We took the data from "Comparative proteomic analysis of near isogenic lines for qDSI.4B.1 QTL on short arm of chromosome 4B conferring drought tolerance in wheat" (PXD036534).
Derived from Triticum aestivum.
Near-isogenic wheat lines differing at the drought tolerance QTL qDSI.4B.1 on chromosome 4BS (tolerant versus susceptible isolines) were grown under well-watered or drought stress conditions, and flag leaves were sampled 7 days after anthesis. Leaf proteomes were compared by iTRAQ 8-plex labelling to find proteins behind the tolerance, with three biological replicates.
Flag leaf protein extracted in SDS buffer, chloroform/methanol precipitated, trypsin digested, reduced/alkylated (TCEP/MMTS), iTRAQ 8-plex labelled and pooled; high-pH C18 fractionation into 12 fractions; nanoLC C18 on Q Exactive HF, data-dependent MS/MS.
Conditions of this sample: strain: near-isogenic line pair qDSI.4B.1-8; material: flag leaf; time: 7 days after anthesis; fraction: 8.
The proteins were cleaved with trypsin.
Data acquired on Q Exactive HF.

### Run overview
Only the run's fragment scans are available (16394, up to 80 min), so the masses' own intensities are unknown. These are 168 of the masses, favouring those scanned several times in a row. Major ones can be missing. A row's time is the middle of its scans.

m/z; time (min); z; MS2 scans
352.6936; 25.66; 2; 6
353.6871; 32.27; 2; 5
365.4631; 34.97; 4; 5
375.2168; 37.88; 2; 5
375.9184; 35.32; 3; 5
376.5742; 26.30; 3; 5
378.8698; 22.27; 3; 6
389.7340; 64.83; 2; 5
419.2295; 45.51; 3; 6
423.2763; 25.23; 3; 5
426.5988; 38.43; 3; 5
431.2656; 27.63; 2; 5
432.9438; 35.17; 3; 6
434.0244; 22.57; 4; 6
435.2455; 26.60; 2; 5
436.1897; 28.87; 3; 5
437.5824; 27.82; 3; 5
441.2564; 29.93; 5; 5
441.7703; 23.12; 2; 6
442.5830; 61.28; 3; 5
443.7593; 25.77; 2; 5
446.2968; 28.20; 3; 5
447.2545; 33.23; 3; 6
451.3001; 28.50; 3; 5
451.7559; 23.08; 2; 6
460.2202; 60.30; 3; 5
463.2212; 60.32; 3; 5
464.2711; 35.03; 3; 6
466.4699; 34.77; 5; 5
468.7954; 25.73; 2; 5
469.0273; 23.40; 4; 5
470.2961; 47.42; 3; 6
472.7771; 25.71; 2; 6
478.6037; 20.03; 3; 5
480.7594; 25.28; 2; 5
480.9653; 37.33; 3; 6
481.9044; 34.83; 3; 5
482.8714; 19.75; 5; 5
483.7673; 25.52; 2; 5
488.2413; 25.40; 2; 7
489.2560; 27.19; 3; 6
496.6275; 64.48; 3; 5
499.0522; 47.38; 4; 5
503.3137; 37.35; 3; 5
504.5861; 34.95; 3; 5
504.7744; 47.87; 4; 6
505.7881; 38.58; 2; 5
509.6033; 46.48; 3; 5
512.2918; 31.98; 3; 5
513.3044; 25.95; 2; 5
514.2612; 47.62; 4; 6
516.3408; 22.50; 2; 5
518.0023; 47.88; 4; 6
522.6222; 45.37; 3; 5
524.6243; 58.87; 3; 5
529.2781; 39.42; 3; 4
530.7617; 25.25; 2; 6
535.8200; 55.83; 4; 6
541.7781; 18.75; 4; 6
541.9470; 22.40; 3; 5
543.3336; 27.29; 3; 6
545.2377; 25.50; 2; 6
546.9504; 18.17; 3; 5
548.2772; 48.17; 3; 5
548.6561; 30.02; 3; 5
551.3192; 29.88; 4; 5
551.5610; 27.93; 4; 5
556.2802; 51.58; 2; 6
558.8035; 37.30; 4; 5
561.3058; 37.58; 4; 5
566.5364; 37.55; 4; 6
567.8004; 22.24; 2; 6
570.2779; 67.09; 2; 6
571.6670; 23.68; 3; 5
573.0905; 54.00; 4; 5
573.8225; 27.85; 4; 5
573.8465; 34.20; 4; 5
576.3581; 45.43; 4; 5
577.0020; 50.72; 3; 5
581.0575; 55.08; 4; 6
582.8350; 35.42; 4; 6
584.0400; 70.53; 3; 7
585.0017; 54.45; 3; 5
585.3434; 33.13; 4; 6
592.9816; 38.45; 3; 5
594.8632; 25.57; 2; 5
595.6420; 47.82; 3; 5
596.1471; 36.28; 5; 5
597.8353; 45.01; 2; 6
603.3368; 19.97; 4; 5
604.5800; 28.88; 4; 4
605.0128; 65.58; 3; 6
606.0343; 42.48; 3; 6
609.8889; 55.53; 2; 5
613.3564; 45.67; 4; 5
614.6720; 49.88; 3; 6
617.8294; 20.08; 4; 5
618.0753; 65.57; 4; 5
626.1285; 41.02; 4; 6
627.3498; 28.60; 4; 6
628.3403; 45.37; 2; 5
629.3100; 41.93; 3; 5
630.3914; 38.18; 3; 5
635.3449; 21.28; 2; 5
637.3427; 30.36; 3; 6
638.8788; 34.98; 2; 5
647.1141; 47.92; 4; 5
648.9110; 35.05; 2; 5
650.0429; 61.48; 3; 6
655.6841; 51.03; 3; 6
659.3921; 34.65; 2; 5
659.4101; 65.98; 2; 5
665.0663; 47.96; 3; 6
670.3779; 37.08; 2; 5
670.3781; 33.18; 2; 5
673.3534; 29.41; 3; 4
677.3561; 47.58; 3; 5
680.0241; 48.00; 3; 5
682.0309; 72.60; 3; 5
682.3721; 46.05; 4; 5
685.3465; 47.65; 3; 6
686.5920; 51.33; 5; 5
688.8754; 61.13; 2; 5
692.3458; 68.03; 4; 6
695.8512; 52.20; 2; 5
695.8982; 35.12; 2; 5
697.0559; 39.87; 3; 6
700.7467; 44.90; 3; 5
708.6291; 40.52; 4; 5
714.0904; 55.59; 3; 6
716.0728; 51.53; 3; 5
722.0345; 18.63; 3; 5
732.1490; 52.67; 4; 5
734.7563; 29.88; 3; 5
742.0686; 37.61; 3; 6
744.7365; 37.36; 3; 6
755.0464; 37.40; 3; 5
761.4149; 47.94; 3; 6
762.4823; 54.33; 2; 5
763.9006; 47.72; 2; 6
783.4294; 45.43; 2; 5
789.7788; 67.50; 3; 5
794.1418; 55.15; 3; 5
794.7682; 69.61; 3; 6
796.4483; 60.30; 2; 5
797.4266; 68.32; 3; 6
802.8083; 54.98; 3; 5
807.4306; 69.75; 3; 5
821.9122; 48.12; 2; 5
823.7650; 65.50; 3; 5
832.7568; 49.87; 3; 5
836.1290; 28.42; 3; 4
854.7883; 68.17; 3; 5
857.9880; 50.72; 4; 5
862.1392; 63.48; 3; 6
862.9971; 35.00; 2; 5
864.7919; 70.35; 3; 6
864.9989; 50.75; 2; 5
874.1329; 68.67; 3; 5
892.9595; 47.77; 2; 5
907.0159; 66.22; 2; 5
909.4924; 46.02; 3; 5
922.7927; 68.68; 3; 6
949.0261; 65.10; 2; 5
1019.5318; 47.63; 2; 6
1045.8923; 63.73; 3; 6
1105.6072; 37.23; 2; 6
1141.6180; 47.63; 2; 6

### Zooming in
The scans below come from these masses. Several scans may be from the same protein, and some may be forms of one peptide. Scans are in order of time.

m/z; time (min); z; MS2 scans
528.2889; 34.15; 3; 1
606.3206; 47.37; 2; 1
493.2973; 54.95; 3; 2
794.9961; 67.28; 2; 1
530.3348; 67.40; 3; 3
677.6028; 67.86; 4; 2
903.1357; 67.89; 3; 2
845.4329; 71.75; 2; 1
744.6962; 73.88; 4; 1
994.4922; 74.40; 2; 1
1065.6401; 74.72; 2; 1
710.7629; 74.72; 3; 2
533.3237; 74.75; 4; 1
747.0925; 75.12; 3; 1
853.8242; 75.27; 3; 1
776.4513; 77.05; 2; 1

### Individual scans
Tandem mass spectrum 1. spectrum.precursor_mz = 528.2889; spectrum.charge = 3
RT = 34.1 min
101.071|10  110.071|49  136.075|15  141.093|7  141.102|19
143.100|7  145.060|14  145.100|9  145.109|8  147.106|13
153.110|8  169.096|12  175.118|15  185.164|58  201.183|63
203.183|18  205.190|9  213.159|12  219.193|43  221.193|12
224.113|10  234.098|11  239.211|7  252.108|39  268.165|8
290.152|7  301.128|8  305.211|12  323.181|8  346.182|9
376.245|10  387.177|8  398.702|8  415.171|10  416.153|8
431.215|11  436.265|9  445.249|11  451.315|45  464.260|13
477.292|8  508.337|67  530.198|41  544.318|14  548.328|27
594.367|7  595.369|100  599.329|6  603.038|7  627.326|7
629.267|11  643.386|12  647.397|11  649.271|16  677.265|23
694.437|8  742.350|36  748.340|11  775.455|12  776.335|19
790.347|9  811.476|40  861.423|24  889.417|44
Fragment assignments: 451.315 y1; 508.337 y2; 595.369 y3; 694.437 y4; 213.159 b2; 464.260 b5; 627.326 b6; 742.350 b7; 889.417 b8; 185.164 a2; 436.265 a5; 599.329 a6; 861.423 a8; 252.108 internal GGH; 415.171 internal GGHY; 416.153 internal HYD; 110.071 Imm-H; 136.075 Imm-Y; 305.211 whole tag
Peptide candidates:
1. LVGGHYDFVSGK[iTRAQ8plex] (0.99)
Source protein: Carbonic anhydrase (CFC21_035559, A0A9R1F6H0)

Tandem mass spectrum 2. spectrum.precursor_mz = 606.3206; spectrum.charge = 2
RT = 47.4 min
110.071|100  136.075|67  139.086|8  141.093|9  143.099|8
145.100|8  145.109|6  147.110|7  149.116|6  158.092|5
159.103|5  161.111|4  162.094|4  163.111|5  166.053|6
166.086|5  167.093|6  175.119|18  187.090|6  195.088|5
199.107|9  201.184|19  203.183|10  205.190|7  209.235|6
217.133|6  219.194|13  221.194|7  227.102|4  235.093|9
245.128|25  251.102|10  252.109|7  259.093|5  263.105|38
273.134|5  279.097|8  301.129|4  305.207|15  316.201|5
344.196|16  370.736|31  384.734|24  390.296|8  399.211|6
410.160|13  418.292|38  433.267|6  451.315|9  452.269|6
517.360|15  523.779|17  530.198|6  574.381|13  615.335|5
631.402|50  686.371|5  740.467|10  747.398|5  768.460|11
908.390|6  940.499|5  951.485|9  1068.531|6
Fragment assignments: 166.086 y1; 418.292 b1; 517.360 b2; 574.381 b3; 631.402 b4; 768.460 b5; 384.734 b5²⁺; 523.779 b7²⁺; 390.296 a1; 740.467 a5; 167.093 internal GH-CO; 195.088 internal GH; 251.102 internal YD-CO; 252.109 internal GGH; 273.134 internal HY-CO; 279.097 internal YD; 301.129 internal HY; 110.071 Imm-H; 136.075 Imm-Y; 305.207 whole tag
Peptide candidates:
1. [iTRAQ8plex]-LVGGHYDF (0.95)
Source protein: Carbonic anhydrase (CFC21_035559, A0A9R1F6H0)

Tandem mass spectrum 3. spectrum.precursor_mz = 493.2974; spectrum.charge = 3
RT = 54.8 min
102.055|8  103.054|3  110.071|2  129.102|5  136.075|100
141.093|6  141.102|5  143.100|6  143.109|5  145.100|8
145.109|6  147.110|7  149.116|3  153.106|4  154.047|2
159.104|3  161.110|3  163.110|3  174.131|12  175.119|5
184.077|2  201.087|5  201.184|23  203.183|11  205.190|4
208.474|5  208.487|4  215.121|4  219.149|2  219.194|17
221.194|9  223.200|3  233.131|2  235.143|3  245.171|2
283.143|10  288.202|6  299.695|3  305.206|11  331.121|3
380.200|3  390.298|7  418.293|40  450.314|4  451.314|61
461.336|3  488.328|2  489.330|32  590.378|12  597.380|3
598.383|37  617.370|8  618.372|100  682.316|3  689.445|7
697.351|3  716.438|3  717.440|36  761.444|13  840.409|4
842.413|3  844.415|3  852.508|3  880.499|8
Fragment assignments: 451.314 y1; 598.383 y2; 299.695 y2²⁺; 761.444 y3; 418.293 b1; 489.330 b2; 618.372 b3; 717.440 b4; 880.499 b5; 390.298 a1; 461.336 a2; 590.378 a3; 689.445 a4; 852.508 a5; 201.087 internal AE; 102.055 Imm-E; 136.075 Imm-Y
Peptide candidates:
1. [iTRAQ8plex]-LAEVYFK[iTRAQ8plex] (0.80)
2. something else (0.20)
Source protein: Lipocalin/cytosolic fatty-acid binding domain-containing protein (CFC21_025559, A0A9R1JBQ4), if the peptide is right

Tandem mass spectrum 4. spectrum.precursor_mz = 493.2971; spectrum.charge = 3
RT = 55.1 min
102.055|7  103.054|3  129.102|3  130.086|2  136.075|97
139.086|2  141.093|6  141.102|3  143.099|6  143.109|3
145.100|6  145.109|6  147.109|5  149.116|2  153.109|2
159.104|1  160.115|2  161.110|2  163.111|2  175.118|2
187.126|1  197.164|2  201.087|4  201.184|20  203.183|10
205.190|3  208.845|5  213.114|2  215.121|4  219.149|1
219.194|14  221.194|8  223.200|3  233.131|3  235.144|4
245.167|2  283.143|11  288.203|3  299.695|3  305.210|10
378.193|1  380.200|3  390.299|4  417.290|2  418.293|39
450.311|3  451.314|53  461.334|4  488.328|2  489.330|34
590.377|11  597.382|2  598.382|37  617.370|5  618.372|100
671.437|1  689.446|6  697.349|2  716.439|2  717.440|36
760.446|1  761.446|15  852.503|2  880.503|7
Fragment assignments: 451.314 y1; 598.382 y2; 299.695 y2²⁺; 761.446 y3; 418.293 b1; 489.330 b2; 618.372 b3; 717.440 b4; 880.503 b5; 390.299 a1; 461.334 a2; 590.377 a3; 689.446 a4; 852.503 a5; 201.087 internal AE; 102.055 Imm-E; 136.075 Imm-Y; 305.210 whole tag
Peptide candidates:
1. [iTRAQ8plex]-LAEVYFK[iTRAQ8plex] (0.75)
2. something else (0.25)
Source protein: Lipocalin/cytosolic fatty-acid binding domain-containing protein (CFC21_025559, A0A9R1JBQ4), if the peptide is right

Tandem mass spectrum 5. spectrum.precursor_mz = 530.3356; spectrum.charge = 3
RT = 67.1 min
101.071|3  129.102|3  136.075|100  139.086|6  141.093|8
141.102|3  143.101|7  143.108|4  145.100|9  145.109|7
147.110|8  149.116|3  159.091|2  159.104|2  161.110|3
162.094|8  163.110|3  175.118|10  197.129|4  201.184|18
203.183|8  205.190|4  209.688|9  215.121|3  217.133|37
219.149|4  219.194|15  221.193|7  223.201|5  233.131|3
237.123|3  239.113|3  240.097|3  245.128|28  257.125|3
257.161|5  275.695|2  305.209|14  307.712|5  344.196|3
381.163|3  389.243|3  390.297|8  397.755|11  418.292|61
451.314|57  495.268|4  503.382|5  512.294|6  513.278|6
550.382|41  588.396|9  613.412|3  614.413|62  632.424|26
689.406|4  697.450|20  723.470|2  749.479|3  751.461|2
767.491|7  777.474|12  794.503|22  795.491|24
Fragment assignments: 451.314 y1; 550.382 y2; 275.695 y2²⁺; 697.450 y3; 794.503 y4; 397.755 y4²⁺; 418.292 b1; 632.424 b3; 795.491 b4; 389.243 y4-NH3²⁺; 614.413 b3-H2O; 777.474 b4-H2O; 390.297 a1; 503.382 a2; 767.491 a4; 217.133 internal PF-CO; 245.128 internal PF; 344.196 internal PFV; 136.075 Imm-Y; 305.209 whole tag
Peptide candidates:
1. [iTRAQ8plex]-LLTYPFVK[iTRAQ8plex] (0.99)
Source protein: Carbonic anhydrase (CFC21_035559, A0A9R1F6H0)

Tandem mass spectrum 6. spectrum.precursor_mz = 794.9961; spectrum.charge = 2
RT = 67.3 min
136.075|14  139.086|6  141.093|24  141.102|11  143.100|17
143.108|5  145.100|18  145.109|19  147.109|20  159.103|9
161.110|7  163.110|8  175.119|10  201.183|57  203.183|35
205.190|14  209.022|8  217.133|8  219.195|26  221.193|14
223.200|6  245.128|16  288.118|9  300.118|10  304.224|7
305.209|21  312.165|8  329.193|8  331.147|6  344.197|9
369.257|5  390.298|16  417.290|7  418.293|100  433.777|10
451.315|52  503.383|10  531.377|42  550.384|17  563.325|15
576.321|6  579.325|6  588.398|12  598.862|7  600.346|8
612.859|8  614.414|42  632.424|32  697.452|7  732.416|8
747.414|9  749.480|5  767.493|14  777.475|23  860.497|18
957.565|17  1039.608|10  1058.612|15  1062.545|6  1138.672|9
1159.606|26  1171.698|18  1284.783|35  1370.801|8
Same neutral mass as scan 5, in a different charge state and at about the same time. Recurring here: scan 5's b1, b3, y1, y2 and y3.
Fragment assignments: 451.315 y1; 550.384 y2; 697.452 y3; 957.565 y5; 1058.612 y6; 1171.698 y7; 418.293 b1; 531.377 b2; 632.424 b3; 1039.608 b6; 1138.672 b7; 614.414 b3-H2O; 777.475 b4-H2O; 390.298 a1; 503.383 a2; 217.133 internal PF-CO; 245.128 internal PF; 344.197 internal PFV; 136.075 Imm-Y; 305.209 whole tag
Peptide candidates:
1. [iTRAQ8plex]-LLTYPFVK[iTRAQ8plex] (0.99)
Source protein: Carbonic anhydrase (CFC21_035559, A0A9R1F6H0)

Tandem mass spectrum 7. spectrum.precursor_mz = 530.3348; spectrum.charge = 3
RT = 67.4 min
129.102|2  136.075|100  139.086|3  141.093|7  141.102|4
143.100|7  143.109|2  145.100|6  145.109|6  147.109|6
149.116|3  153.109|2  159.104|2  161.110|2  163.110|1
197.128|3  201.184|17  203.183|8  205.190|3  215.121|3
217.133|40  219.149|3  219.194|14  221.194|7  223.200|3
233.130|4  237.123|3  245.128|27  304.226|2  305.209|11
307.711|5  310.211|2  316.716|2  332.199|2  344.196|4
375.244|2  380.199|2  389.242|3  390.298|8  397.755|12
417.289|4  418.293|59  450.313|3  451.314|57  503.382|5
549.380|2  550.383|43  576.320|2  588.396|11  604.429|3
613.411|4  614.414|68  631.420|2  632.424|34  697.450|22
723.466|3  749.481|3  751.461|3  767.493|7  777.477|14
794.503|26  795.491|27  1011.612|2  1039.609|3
Same precursor as scan 5 and at about the same time. Recurring here: that scan's b1, b3, b4, y1, y2, y3, y4 and y4²⁺.
Fragment assignments: 451.314 y1; 550.383 y2; 697.450 y3; 794.503 y4; 397.755 y4²⁺; 418.293 b1; 632.424 b3; 795.491 b4; 1039.609 b6; 389.242 y4-NH3²⁺; 614.414 b3-H2O; 777.477 b4-H2O; 390.298 a1; 503.382 a2; 604.429 a3; 767.493 a4; 1011.612 a6; 217.133 internal PF-CO; 245.128 internal PF; 344.196 internal PFV; 136.075 Imm-Y; 305.209 whole tag
Peptide candidates:
1. [iTRAQ8plex]-LLTYPFVK[iTRAQ8plex] (0.99)
Source protein: Carbonic anhydrase (CFC21_035559, A0A9R1F6H0)

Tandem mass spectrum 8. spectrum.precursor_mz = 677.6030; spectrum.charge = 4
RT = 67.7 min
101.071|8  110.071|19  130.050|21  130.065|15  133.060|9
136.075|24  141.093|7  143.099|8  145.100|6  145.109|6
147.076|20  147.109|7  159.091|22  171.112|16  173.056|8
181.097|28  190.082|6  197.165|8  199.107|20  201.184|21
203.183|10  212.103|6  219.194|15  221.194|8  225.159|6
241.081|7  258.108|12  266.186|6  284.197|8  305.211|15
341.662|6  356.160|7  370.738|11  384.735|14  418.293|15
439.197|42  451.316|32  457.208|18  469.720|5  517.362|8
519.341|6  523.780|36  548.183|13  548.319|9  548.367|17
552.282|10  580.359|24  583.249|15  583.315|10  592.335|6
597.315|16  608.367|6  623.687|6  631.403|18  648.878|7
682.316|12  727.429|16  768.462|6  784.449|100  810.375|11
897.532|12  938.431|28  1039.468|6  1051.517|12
Compared with scan 2, this peptide measures about 1495.76 Da heavier. Recurring here: that scan's b1, b2, b4, b5, b5²⁺ and b7²⁺.
Fragment assignments: 147.076 y1; 418.293 b1; 517.362 b2; 631.403 b4; 768.462 b5; 384.735 b5²⁺; 523.780 b7²⁺; 597.315 b8²⁺; 623.687 b12³⁺; 130.050 y1-NH3; 258.108 y2-H2O; 101.071 Imm-Q; 110.071 Imm-H; 136.075 Imm-Y; 159.091 Imm-W; 305.211 whole tag
Peptide candidates:
1. [iTRAQ8plex]-LVGGHYDFVSGK[iTRAQ8plex]FETWEQ (0.90)
Source protein: Carbonic anhydrase (CFC21_035559, A0A9R1F6H0)

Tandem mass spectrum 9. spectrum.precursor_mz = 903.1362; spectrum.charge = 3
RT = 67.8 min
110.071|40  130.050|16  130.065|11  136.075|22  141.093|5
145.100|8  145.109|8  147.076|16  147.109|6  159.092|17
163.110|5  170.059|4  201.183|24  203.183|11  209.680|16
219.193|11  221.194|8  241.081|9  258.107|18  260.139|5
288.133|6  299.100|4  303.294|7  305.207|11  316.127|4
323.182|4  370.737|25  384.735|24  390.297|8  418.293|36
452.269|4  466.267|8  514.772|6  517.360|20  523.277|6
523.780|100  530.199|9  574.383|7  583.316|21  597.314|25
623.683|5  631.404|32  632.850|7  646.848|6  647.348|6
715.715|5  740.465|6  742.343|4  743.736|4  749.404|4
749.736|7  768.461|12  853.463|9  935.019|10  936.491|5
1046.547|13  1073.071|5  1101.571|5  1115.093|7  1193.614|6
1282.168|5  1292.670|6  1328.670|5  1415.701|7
Same neutral mass as scan 8, in a different charge state and at about the same time. The peaks in common include scan 8's b1, b2, b4, b5, b5²⁺, b7²⁺, b8²⁺ and y1.
Fragment assignments: 147.076 y1; 1328.670 y8; 1415.701 y9; 418.293 b1; 517.360 b2; 574.383 b3; 631.404 b4; 768.461 b5; 384.735 b5²⁺; 466.267 b6²⁺; 1046.547 b7; 523.780 b7²⁺; 1193.614 b8; 597.314 b8²⁺; 1292.670 b9; 646.848 b9²⁺; 935.019 b12²⁺; 1073.071 b14²⁺; 130.050 y1-NH3; 258.107 y2-H2O; 514.772 b7-H2O²⁺; 1115.093 b15-NH3²⁺; 390.297 a1; 740.465 a5; 260.139 internal TW-CO; 288.133 internal TW; 316.127 internal WE; 110.071 Imm-H; 136.075 Imm-Y; 159.092 Imm-W; 647.348 b9²⁺ isotope
Peptide candidates:
1. [iTRAQ8plex]-LVGGHYDFVSGK[iTRAQ8plex]FETWEQ (0.99)
Source protein: Carbonic anhydrase (CFC21_035559, A0A9R1F6H0)

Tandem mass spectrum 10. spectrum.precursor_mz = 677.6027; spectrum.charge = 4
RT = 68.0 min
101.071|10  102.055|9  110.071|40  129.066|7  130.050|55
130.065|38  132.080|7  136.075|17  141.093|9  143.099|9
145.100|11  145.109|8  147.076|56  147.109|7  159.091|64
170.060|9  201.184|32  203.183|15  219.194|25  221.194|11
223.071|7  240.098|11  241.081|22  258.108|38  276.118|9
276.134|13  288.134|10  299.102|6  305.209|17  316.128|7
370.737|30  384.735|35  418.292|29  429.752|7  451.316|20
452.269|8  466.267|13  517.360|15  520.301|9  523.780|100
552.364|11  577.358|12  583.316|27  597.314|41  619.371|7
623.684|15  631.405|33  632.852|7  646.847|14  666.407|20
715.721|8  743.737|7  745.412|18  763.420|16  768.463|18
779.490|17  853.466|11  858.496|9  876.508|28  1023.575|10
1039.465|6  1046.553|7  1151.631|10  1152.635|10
Same precursor as scan 8 and at about the same time. The peaks in common include scan 8's b2, b4, b5, b5²⁺, b7²⁺, b8²⁺, b12³⁺ and y1.
Fragment assignments: 147.076 y1; 276.118 y2; 418.292 b1; 517.360 b2; 631.405 b4; 768.463 b5; 384.735 b5²⁺; 466.267 b6²⁺; 1046.553 b7; 523.780 b7²⁺; 597.314 b8²⁺; 646.847 b9²⁺; 623.684 b12³⁺; 715.721 b14³⁺; 129.066 y1-H2O; 130.050 y1-NH3; 258.108 y2-H2O; 288.134 internal TW; 316.128 internal WE; 577.358 internal SGK[iTRAQ8plex]; 101.071 Imm-Q; 102.055 Imm-E; 110.071 Imm-H; 136.075 Imm-Y; 159.091 Imm-W; 305.209 whole tag
Peptide candidates:
1. [iTRAQ8plex]-LVGGHYDFVSGK[iTRAQ8plex]FETWEQ (0.99)
Source protein: Carbonic anhydrase (CFC21_035559, A0A9R1F6H0)

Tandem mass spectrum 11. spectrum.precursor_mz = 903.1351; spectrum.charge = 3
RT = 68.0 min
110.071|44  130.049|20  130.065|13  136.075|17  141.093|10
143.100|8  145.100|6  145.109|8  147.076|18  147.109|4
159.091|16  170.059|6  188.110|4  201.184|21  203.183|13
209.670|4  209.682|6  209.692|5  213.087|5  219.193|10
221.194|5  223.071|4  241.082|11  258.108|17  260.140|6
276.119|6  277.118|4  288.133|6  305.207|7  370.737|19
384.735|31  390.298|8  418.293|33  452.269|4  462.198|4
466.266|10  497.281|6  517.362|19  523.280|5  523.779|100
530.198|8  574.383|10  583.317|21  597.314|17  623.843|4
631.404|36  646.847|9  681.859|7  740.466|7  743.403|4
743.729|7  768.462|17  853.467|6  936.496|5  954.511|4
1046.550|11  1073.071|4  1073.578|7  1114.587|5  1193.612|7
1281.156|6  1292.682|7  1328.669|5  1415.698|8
Same neutral mass as scan 8, at another charge and at about the same time. Shared peaks include scan 8's b1, b2, b4, b5, b5²⁺, b7²⁺, b8²⁺ and y1.
Fragment assignments: 147.076 y1; 276.119 y2; 462.198 y3; 1328.669 y8; 1415.698 y9; 418.293 b1; 517.362 b2; 574.383 b3; 631.404 b4; 768.462 b5; 384.735 b5²⁺; 466.266 b6²⁺; 1046.550 b7; 523.779 b7²⁺; 1193.612 b8; 597.314 b8²⁺; 1292.682 b9; 646.847 b9²⁺; 1073.071 b14²⁺; 1281.156 b17²⁺; 130.049 y1-NH3; 258.108 y2-H2O; 1114.587 b15-H2O²⁺; 390.298 a1; 740.466 a5; 260.140 internal TW-CO; 277.118 internal FE; 288.133 internal TW; 110.071 Imm-H; 136.075 Imm-Y; 159.091 Imm-W; 1073.578 b14²⁺ isotope
Peptide candidates:
1. [iTRAQ8plex]-LVGGHYDFVSGK[iTRAQ8plex]FETWEQ (0.99)
Source protein: Carbonic anhydrase (CFC21_035559, A0A9R1F6H0)

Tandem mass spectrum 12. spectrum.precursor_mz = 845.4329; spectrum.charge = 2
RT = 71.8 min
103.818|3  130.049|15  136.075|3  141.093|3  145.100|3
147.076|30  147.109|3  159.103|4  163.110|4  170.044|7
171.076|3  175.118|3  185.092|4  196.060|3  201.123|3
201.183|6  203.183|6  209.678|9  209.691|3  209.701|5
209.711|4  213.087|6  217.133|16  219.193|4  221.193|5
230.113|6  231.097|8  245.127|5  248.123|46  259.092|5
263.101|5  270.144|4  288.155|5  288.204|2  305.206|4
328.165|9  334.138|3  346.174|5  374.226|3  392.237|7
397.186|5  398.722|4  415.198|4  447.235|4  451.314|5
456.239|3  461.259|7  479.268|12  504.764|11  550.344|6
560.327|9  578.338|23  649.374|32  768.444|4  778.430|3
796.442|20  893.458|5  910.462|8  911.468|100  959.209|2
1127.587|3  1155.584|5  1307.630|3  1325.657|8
Fragment assignments: 147.076 y1; 248.123 y2; 392.237 b1; 479.268 b2; 578.338 b3; 649.374 b4; 796.442 b5; 911.468 b6; 1155.584 b8; 130.049 y1-NH3; 230.113 y2-H2O; 231.097 y2-NH3; 461.259 b2-H2O; 560.327 b3-H2O; 778.430 b5-H2O; 893.458 b6-H2O; 1325.657 b10-H2O; 550.344 a3; 768.444 a5; 1127.587 a8; 201.123 internal VT; 217.133 internal PF-CO; 245.127 internal PF; 263.101 internal FD; 334.138 internal AFD; 346.174 internal PFT; 305.206 whole tag
Peptide candidates:
1. [iTRAQ8plex]-SSVAFDPFTSVTQ (0.99)
Source protein: Lipocalin/cytosolic fatty-acid binding domain-containing protein (CFC21_025559, A0A9R1JBQ4)

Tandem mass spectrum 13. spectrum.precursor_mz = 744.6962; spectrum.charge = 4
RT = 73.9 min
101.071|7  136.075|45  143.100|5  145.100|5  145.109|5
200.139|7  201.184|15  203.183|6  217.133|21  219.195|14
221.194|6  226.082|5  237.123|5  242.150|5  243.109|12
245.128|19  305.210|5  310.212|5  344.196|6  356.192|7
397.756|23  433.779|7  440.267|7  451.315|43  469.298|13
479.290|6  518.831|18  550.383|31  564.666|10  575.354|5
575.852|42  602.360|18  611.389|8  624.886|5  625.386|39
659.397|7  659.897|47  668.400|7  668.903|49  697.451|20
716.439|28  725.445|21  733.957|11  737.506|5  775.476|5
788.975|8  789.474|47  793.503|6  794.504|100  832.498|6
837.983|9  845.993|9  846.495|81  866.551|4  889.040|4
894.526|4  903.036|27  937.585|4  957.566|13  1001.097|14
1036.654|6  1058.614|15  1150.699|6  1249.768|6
Compared with scan 5, this peptide measures about 1386.77 Da heavier. The peaks in common include scan 5's y1, y2, y3, y4 and y4²⁺.
Fragment assignments: 451.315 y1; 550.383 y2; 697.451 y3; 794.504 y4; 397.756 y4²⁺; 957.566 y5; 479.290 y5²⁺; 1058.614 y6; 737.506 b1; 866.551 b2; 433.779 b2²⁺; 937.585 b3; 469.298 b3²⁺; 1036.654 b4; 518.831 b4²⁺; 1150.699 b5; 575.852 b5²⁺; 1249.768 b6; 625.386 b6²⁺; 668.903 b7²⁺; 725.445 b8²⁺; 789.474 b9²⁺; 846.495 b10²⁺; 903.036 b11²⁺; 659.897 b7-H2O²⁺; 716.439 b8-H2O²⁺; 837.983 b10-NH3²⁺; 894.526 b11-NH3²⁺; 1001.097 b13-H2O²⁺; 217.133 internal PF-CO; 242.150 internal LQ; 243.109 internal QN; 245.128 internal PF; 344.196 internal PFV; 356.192 internal LQN; 101.071 Imm-Q; 136.075 Imm-Y; 305.210 whole tag
Peptide candidates:
1. [iTRAQ8plex]-K[iTRAQ8plex]EAVNVSLQNLLTYPFVK[iTRAQ8plex] (0.99)
Source protein: Carbonic anhydrase (CFC21_035559, A0A9R1F6H0)

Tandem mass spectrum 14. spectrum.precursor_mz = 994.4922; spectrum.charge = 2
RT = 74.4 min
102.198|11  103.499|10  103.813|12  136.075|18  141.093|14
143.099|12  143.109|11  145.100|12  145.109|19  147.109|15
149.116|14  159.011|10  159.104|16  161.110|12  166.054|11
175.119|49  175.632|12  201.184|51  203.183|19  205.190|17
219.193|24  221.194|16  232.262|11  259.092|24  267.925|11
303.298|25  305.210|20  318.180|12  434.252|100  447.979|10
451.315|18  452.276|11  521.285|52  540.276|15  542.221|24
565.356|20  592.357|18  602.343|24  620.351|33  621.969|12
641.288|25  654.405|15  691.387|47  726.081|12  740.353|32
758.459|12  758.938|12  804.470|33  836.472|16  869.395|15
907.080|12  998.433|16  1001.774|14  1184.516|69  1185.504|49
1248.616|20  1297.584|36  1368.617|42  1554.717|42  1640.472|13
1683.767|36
Fragment assignments: 175.119 y1; 542.221 y4; 641.288 y5; 740.353 y6; 869.395 y7; 998.433 y8; 1297.584 y11; 1368.617 y12; 1554.717 y14; 434.252 b1; 521.285 b2; 620.351 b3; 691.387 b4; 804.470 b5; 1248.616 b9; 602.343 b3-H2O; 592.357 a3; 259.092 internal EE; 318.180 internal VAF; 305.210 whole tag
Peptide candidates:
1. [iTRAQ8plex]-ESVALGEEEVVAFC[Methylthio]R (0.99)
Source protein: 4-coumarate--CoA ligase (CAMPLR22A2D_LOCUS5818, A0A7H4LRE4)

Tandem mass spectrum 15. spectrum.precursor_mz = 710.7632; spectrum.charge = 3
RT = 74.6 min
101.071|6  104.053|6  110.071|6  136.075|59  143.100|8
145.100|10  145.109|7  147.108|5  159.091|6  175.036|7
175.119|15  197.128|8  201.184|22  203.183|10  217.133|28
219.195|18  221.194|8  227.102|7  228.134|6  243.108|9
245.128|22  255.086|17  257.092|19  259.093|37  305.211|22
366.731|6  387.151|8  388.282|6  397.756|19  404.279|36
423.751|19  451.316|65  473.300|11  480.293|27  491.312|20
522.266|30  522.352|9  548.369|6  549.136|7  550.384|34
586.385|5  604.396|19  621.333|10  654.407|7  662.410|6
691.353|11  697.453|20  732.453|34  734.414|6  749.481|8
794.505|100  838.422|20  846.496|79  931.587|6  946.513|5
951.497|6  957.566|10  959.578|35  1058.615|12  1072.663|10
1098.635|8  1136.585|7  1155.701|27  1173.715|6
Relative to scan 5, this peptide measures about 541.28 Da heavier. Recurring here: that scan's y1, y2, y3, y4 and y4²⁺. Shifted by that mass: that scan's b1 to 959.578 (b6 here), b3 to 1173.715 (b8 here).
Fragment assignments: 451.316 y1; 550.384 y2; 697.453 y3; 794.505 y4; 397.756 y4²⁺; 957.566 y5; 1058.615 y6; 404.279 b1; 491.312 b2; 604.396 b3; 732.453 b4; 846.496 b5; 959.578 b6; 1072.663 b7; 1173.715 b8; 473.300 b2-H2O; 586.385 b3-H2O; 1155.701 b8-H2O; 931.587 a6; 217.133 internal PF-CO; 228.134 internal NL; 243.108 internal QN; 245.128 internal PF; 101.071 Imm-Q; 136.075 Imm-Y; 305.211 whole tag
Peptide candidates:
1. [iTRAQ8plex]-VSLQNLLTYPFVK[iTRAQ8plex] (0.99)
Source protein: Carbonic anhydrase (CFC21_035559, A0A9R1F6H0)

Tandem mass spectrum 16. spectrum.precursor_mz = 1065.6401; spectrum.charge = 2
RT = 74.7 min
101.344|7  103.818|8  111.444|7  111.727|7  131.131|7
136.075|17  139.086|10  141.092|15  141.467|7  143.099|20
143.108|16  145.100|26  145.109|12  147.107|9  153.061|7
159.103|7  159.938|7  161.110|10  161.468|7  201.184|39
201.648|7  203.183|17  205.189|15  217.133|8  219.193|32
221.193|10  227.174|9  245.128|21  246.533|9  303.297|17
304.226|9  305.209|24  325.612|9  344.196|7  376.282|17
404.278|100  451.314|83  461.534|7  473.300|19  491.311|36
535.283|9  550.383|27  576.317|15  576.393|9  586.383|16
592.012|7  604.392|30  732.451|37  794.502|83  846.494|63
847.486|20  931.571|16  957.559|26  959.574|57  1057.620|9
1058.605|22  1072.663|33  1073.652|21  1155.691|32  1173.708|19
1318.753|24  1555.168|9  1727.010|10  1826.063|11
The same neutral mass as scan 15, in a different charge state and at about the same time. Shared peaks include that scan's b6, b7, b8, y1, y2, y4, y5 and y6.
Fragment assignments: 451.314 y1; 550.383 y2; 794.502 y4; 957.559 y5; 1058.605 y6; 1727.010 y12; 404.278 b1; 491.311 b2; 604.392 b3; 732.451 b4; 846.494 b5; 959.574 b6; 1072.663 b7; 1173.708 b8; 473.300 b2-H2O; 586.383 b3-H2O; 1155.691 b8-H2O; 1318.753 b9-H2O; 376.282 a1; 576.393 a3; 217.133 internal PF-CO; 227.174 internal LL; 245.128 internal PF; 344.196 internal PFV; 136.075 Imm-Y; 305.209 whole tag
Peptide candidates:
1. [iTRAQ8plex]-VSLQNLLTYPFVK[iTRAQ8plex] (0.99)
Source protein: Carbonic anhydrase (CFC21_035559, A0A9R1F6H0)

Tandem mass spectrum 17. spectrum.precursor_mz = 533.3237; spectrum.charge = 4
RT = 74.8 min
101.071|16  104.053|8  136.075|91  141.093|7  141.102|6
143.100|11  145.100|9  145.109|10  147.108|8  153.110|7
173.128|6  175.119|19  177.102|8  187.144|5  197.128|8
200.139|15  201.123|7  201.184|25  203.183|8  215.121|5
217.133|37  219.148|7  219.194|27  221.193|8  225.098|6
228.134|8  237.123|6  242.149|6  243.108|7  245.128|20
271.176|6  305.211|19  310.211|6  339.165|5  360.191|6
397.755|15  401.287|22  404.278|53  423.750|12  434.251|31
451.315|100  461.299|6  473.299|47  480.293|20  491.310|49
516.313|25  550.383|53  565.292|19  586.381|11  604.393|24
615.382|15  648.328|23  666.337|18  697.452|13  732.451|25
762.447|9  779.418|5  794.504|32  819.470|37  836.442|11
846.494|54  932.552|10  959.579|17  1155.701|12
Same neutral mass as scan 16, at another charge and at about the same time. Recurring here: that scan's b2, b3, b4, b5, b6, y1, y2 and y4.
Fragment assignments: 451.315 y1; 550.383 y2; 697.452 y3; 794.504 y4; 397.755 y4²⁺; 404.278 b1; 491.310 b2; 604.393 b3; 732.451 b4; 846.494 b5; 959.579 b6; 473.299 b2-H2O; 586.381 b3-H2O; 1155.701 b8-H2O; 173.128 internal SL-CO; 200.139 internal NL-CO; 201.123 internal SL; 217.133 internal PF-CO; 228.134 internal NL; 242.149 internal LQ; 243.108 internal QN; 245.128 internal PF; 101.071 Imm-Q; 136.075 Imm-Y; 305.211 whole tag
Peptide candidates:
1. [iTRAQ8plex]-VSLQNLLTYPFVK[iTRAQ8plex] (0.99)
Source protein: Carbonic anhydrase (CFC21_035559, A0A9R1F6H0)

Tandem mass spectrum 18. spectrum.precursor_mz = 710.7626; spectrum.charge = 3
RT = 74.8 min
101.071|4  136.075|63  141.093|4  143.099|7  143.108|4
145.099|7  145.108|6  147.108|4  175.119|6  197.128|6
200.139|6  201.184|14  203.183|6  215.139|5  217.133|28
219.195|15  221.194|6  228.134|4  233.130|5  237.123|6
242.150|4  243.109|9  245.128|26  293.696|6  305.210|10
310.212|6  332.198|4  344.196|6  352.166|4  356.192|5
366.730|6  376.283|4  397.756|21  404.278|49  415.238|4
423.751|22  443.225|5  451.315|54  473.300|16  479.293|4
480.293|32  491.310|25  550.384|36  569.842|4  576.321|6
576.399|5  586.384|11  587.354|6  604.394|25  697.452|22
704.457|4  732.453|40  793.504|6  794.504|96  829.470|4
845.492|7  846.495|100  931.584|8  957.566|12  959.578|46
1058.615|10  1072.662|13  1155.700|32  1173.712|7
The same neutral mass as scan 17, at another charge and at about the same time. Shared peaks include that scan's b4, b5, b6, y1, y2, y3, y4 and y4²⁺.
Fragment assignments: 451.315 y1; 550.384 y2; 697.452 y3; 794.504 y4; 397.756 y4²⁺; 957.566 y5; 1058.615 y6; 404.278 b1; 491.310 b2; 604.394 b3; 732.453 b4; 846.495 b5; 959.578 b6; 1072.662 b7; 1173.712 b8; 473.300 b2-H2O; 586.384 b3-H2O; 829.470 b5-NH3; 1155.700 b8-H2O; 376.283 a1; 576.399 a3; 704.457 a4; 931.584 a6; 197.128 internal LT-H2O; 200.139 internal NL-CO; 215.139 internal LT; 217.133 internal PF-CO; 228.134 internal NL; 242.150 internal LQ; 243.109 internal QN; 245.128 internal PF; 344.196 internal PFV; 356.192 internal LQN; 443.225 internal SLQN; 101.071 Imm-Q; 136.075 Imm-Y; 305.210 whole tag
Peptide candidates:
1. [iTRAQ8plex]-VSLQNLLTYPFVK[iTRAQ8plex] (0.99)
Source protein: Carbonic anhydrase (CFC21_035559, A0A9R1F6H0)

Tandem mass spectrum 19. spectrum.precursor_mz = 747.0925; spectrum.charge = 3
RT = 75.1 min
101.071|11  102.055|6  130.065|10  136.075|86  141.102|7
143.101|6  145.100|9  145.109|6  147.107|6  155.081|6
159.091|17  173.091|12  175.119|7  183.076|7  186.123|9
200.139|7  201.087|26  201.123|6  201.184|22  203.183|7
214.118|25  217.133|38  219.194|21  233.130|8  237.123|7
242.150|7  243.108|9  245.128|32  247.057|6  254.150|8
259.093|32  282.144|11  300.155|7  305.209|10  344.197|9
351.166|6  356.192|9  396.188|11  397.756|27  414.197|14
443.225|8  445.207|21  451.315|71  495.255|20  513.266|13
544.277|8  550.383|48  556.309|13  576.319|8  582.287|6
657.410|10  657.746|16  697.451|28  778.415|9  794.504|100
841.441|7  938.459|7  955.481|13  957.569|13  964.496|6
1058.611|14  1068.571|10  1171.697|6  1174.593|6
Compared with scan 15, the neutral mass is about 108.99 Da heavier. Recurring here: that scan's y1, y2, y3, y4, y4²⁺, y5 and y6. Moved by the same mass: scan 15's b1 to 513.266 (b5 here), b4 to 841.441 (b8 here), b5 to 955.481 (b9 here), b6 to 1068.571 (b10 here).
Fragment assignments: 451.315 y1; 550.383 y2; 697.451 y3; 794.504 y4; 397.756 y4²⁺; 957.569 y5; 1058.611 y6; 1171.697 y7; 201.087 b2; 300.155 b3; 414.197 b4; 513.266 b5; 841.441 b8; 955.481 b9; 1068.571 b10; 183.076 b2-H2O; 282.144 b3-H2O; 396.188 b4-H2O; 495.255 b5-H2O; 582.287 b6-H2O; 938.459 b9-NH3; 102.055 a1; 173.091 a2; 186.123 internal VN-CO; 201.123 internal SL; 214.118 internal VN; 217.133 internal PF-CO; 242.150 internal LQ; 243.108 internal QN; 245.128 internal PF; 344.197 internal PFV; 356.192 internal LQN; 443.225 internal SLQN; 101.071 Imm-Q; 136.075 Imm-Y; 305.209 whole tag
Peptide candidates:
1. EAVNVSLQNLLTYPFVK[iTRAQ8plex] (0.99)
Source protein: Carbonic anhydrase (CFC21_035559, A0A9R1F6H0)

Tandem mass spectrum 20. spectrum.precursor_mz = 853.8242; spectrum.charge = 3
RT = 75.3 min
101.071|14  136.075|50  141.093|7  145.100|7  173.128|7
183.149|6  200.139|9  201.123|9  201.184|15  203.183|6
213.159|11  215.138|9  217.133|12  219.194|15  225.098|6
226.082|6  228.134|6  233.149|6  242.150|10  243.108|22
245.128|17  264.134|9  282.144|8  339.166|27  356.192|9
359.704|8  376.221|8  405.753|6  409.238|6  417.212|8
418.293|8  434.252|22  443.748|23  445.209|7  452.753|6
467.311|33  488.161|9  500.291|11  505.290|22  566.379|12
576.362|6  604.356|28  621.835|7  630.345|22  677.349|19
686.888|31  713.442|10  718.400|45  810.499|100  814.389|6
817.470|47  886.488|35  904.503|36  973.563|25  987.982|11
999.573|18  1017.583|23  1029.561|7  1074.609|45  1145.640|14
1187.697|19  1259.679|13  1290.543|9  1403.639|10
Fragment assignments: none made
Peptide candidates: no reliable match

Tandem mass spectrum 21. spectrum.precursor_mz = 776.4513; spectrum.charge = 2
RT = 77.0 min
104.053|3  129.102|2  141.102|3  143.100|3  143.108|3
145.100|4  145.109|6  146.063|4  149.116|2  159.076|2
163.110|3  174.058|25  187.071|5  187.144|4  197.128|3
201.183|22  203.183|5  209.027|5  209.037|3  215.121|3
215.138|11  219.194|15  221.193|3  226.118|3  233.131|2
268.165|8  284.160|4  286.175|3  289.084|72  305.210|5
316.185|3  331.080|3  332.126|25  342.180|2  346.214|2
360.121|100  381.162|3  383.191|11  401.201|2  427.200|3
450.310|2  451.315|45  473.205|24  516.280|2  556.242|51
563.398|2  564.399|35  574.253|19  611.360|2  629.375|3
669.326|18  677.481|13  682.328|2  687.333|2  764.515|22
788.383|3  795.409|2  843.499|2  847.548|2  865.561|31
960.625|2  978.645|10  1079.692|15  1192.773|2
Fragment assignments: 451.315 y1; 564.399 y2; 677.481 y3; 764.515 y4; 865.561 y5; 978.645 y6; 1079.692 y7; 1192.773 y8; 174.058 b1; 289.084 b2; 360.121 b3; 473.205 b4; 574.253 b5; 687.333 b6; 788.383 b7; 847.548 y5-H2O; 960.625 y6-H2O; 556.242 b5-H2O; 669.326 b6-H2O; 146.063 a1; 332.126 a3; 159.076 internal DA-CO; 187.071 internal DA; 187.144 internal LT-CO; 197.128 internal LT-H2O; 215.138 internal LT; 268.165 internal ALT-H2O; 286.175 internal ALT; 316.185 internal TLT; 401.201 internal DALT; 104.053 Imm-M; 305.210 whole tag
Peptide candidates:
1. [Acetyl]-MDALTLTSLLK[iTRAQ8plex] (0.99)
Source protein: 4-coumarate--CoA ligase (CAMPLR22A2D_LOCUS5818, A0A7H4LRE4)

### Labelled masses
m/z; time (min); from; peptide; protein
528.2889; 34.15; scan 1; LVGGHYDFVSGK[iTRAQ8plex]; Carbonic anhydrase (A0A9R1F6H0)
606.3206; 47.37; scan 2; [iTRAQ8plex]-LVGGHYDF; Carbonic anhydrase (A0A9R1F6H0)
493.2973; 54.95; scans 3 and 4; [iTRAQ8plex]-LAEVYFK[iTRAQ8plex] (uncertain); Lipocalin/cytosolic fatty-acid binding domain-containing protein (A0A9R1JBQ4), if the peptide is right
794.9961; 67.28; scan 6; [iTRAQ8plex]-LLTYPFVK[iTRAQ8plex]; Carbonic anhydrase (A0A9R1F6H0)
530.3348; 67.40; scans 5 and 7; [iTRAQ8plex]-LLTYPFVK[iTRAQ8plex]; Carbonic anhydrase (A0A9R1F6H0)
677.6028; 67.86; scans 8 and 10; [iTRAQ8plex]-LVGGHYDFVSGK[iTRAQ8plex]FETWEQ; Carbonic anhydrase (A0A9R1F6H0)
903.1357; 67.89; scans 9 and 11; [iTRAQ8plex]-LVGGHYDFVSGK[iTRAQ8plex]FETWEQ; Carbonic anhydrase (A0A9R1F6H0)
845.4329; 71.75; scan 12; [iTRAQ8plex]-SSVAFDPFTSVTQ; Lipocalin/cytosolic fatty-acid binding domain-containing protein (A0A9R1JBQ4)
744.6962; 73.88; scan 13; [iTRAQ8plex]-K[iTRAQ8plex]EAVNVSLQNLLTYPFVK[iTRAQ8plex]; Carbonic anhydrase (A0A9R1F6H0)
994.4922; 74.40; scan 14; [iTRAQ8plex]-ESVALGEEEVVAFC[Methylthio]R; 4-coumarate--CoA ligase (A0A7H4LRE4)
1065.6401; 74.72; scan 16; [iTRAQ8plex]-VSLQNLLTYPFVK[iTRAQ8plex]; Carbonic anhydrase (A0A9R1F6H0)
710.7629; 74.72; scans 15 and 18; [iTRAQ8plex]-VSLQNLLTYPFVK[iTRAQ8plex]; Carbonic anhydrase (A0A9R1F6H0)
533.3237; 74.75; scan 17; [iTRAQ8plex]-VSLQNLLTYPFVK[iTRAQ8plex]; Carbonic anhydrase (A0A9R1F6H0)
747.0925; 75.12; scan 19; EAVNVSLQNLLTYPFVK[iTRAQ8plex]; Carbonic anhydrase (A0A9R1F6H0)
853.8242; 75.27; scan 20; not assigned; -
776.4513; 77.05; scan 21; [Acetyl]-MDALTLTSLLK[iTRAQ8plex]; 4-coumarate--CoA ligase (A0A7H4LRE4)

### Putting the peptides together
- Scans 1, 2, 5, 6, 7, 8, 9, 10, 11, 13, 15, 16, 17, 18 and 19: 7 peptides of Carbonic anhydrase (CFC21_035559, A0A9R1F6H0). These scans cover residues 215-232 and 242-259 of its 259 residues.
- Scans 14 and 21: 2 peptides of 4-coumarate--CoA ligase (CAMPLR22A2D_LOCUS5818, A0A7H4LRE4). These scans cover residues 1-11 and 499-513 of its 556 residues.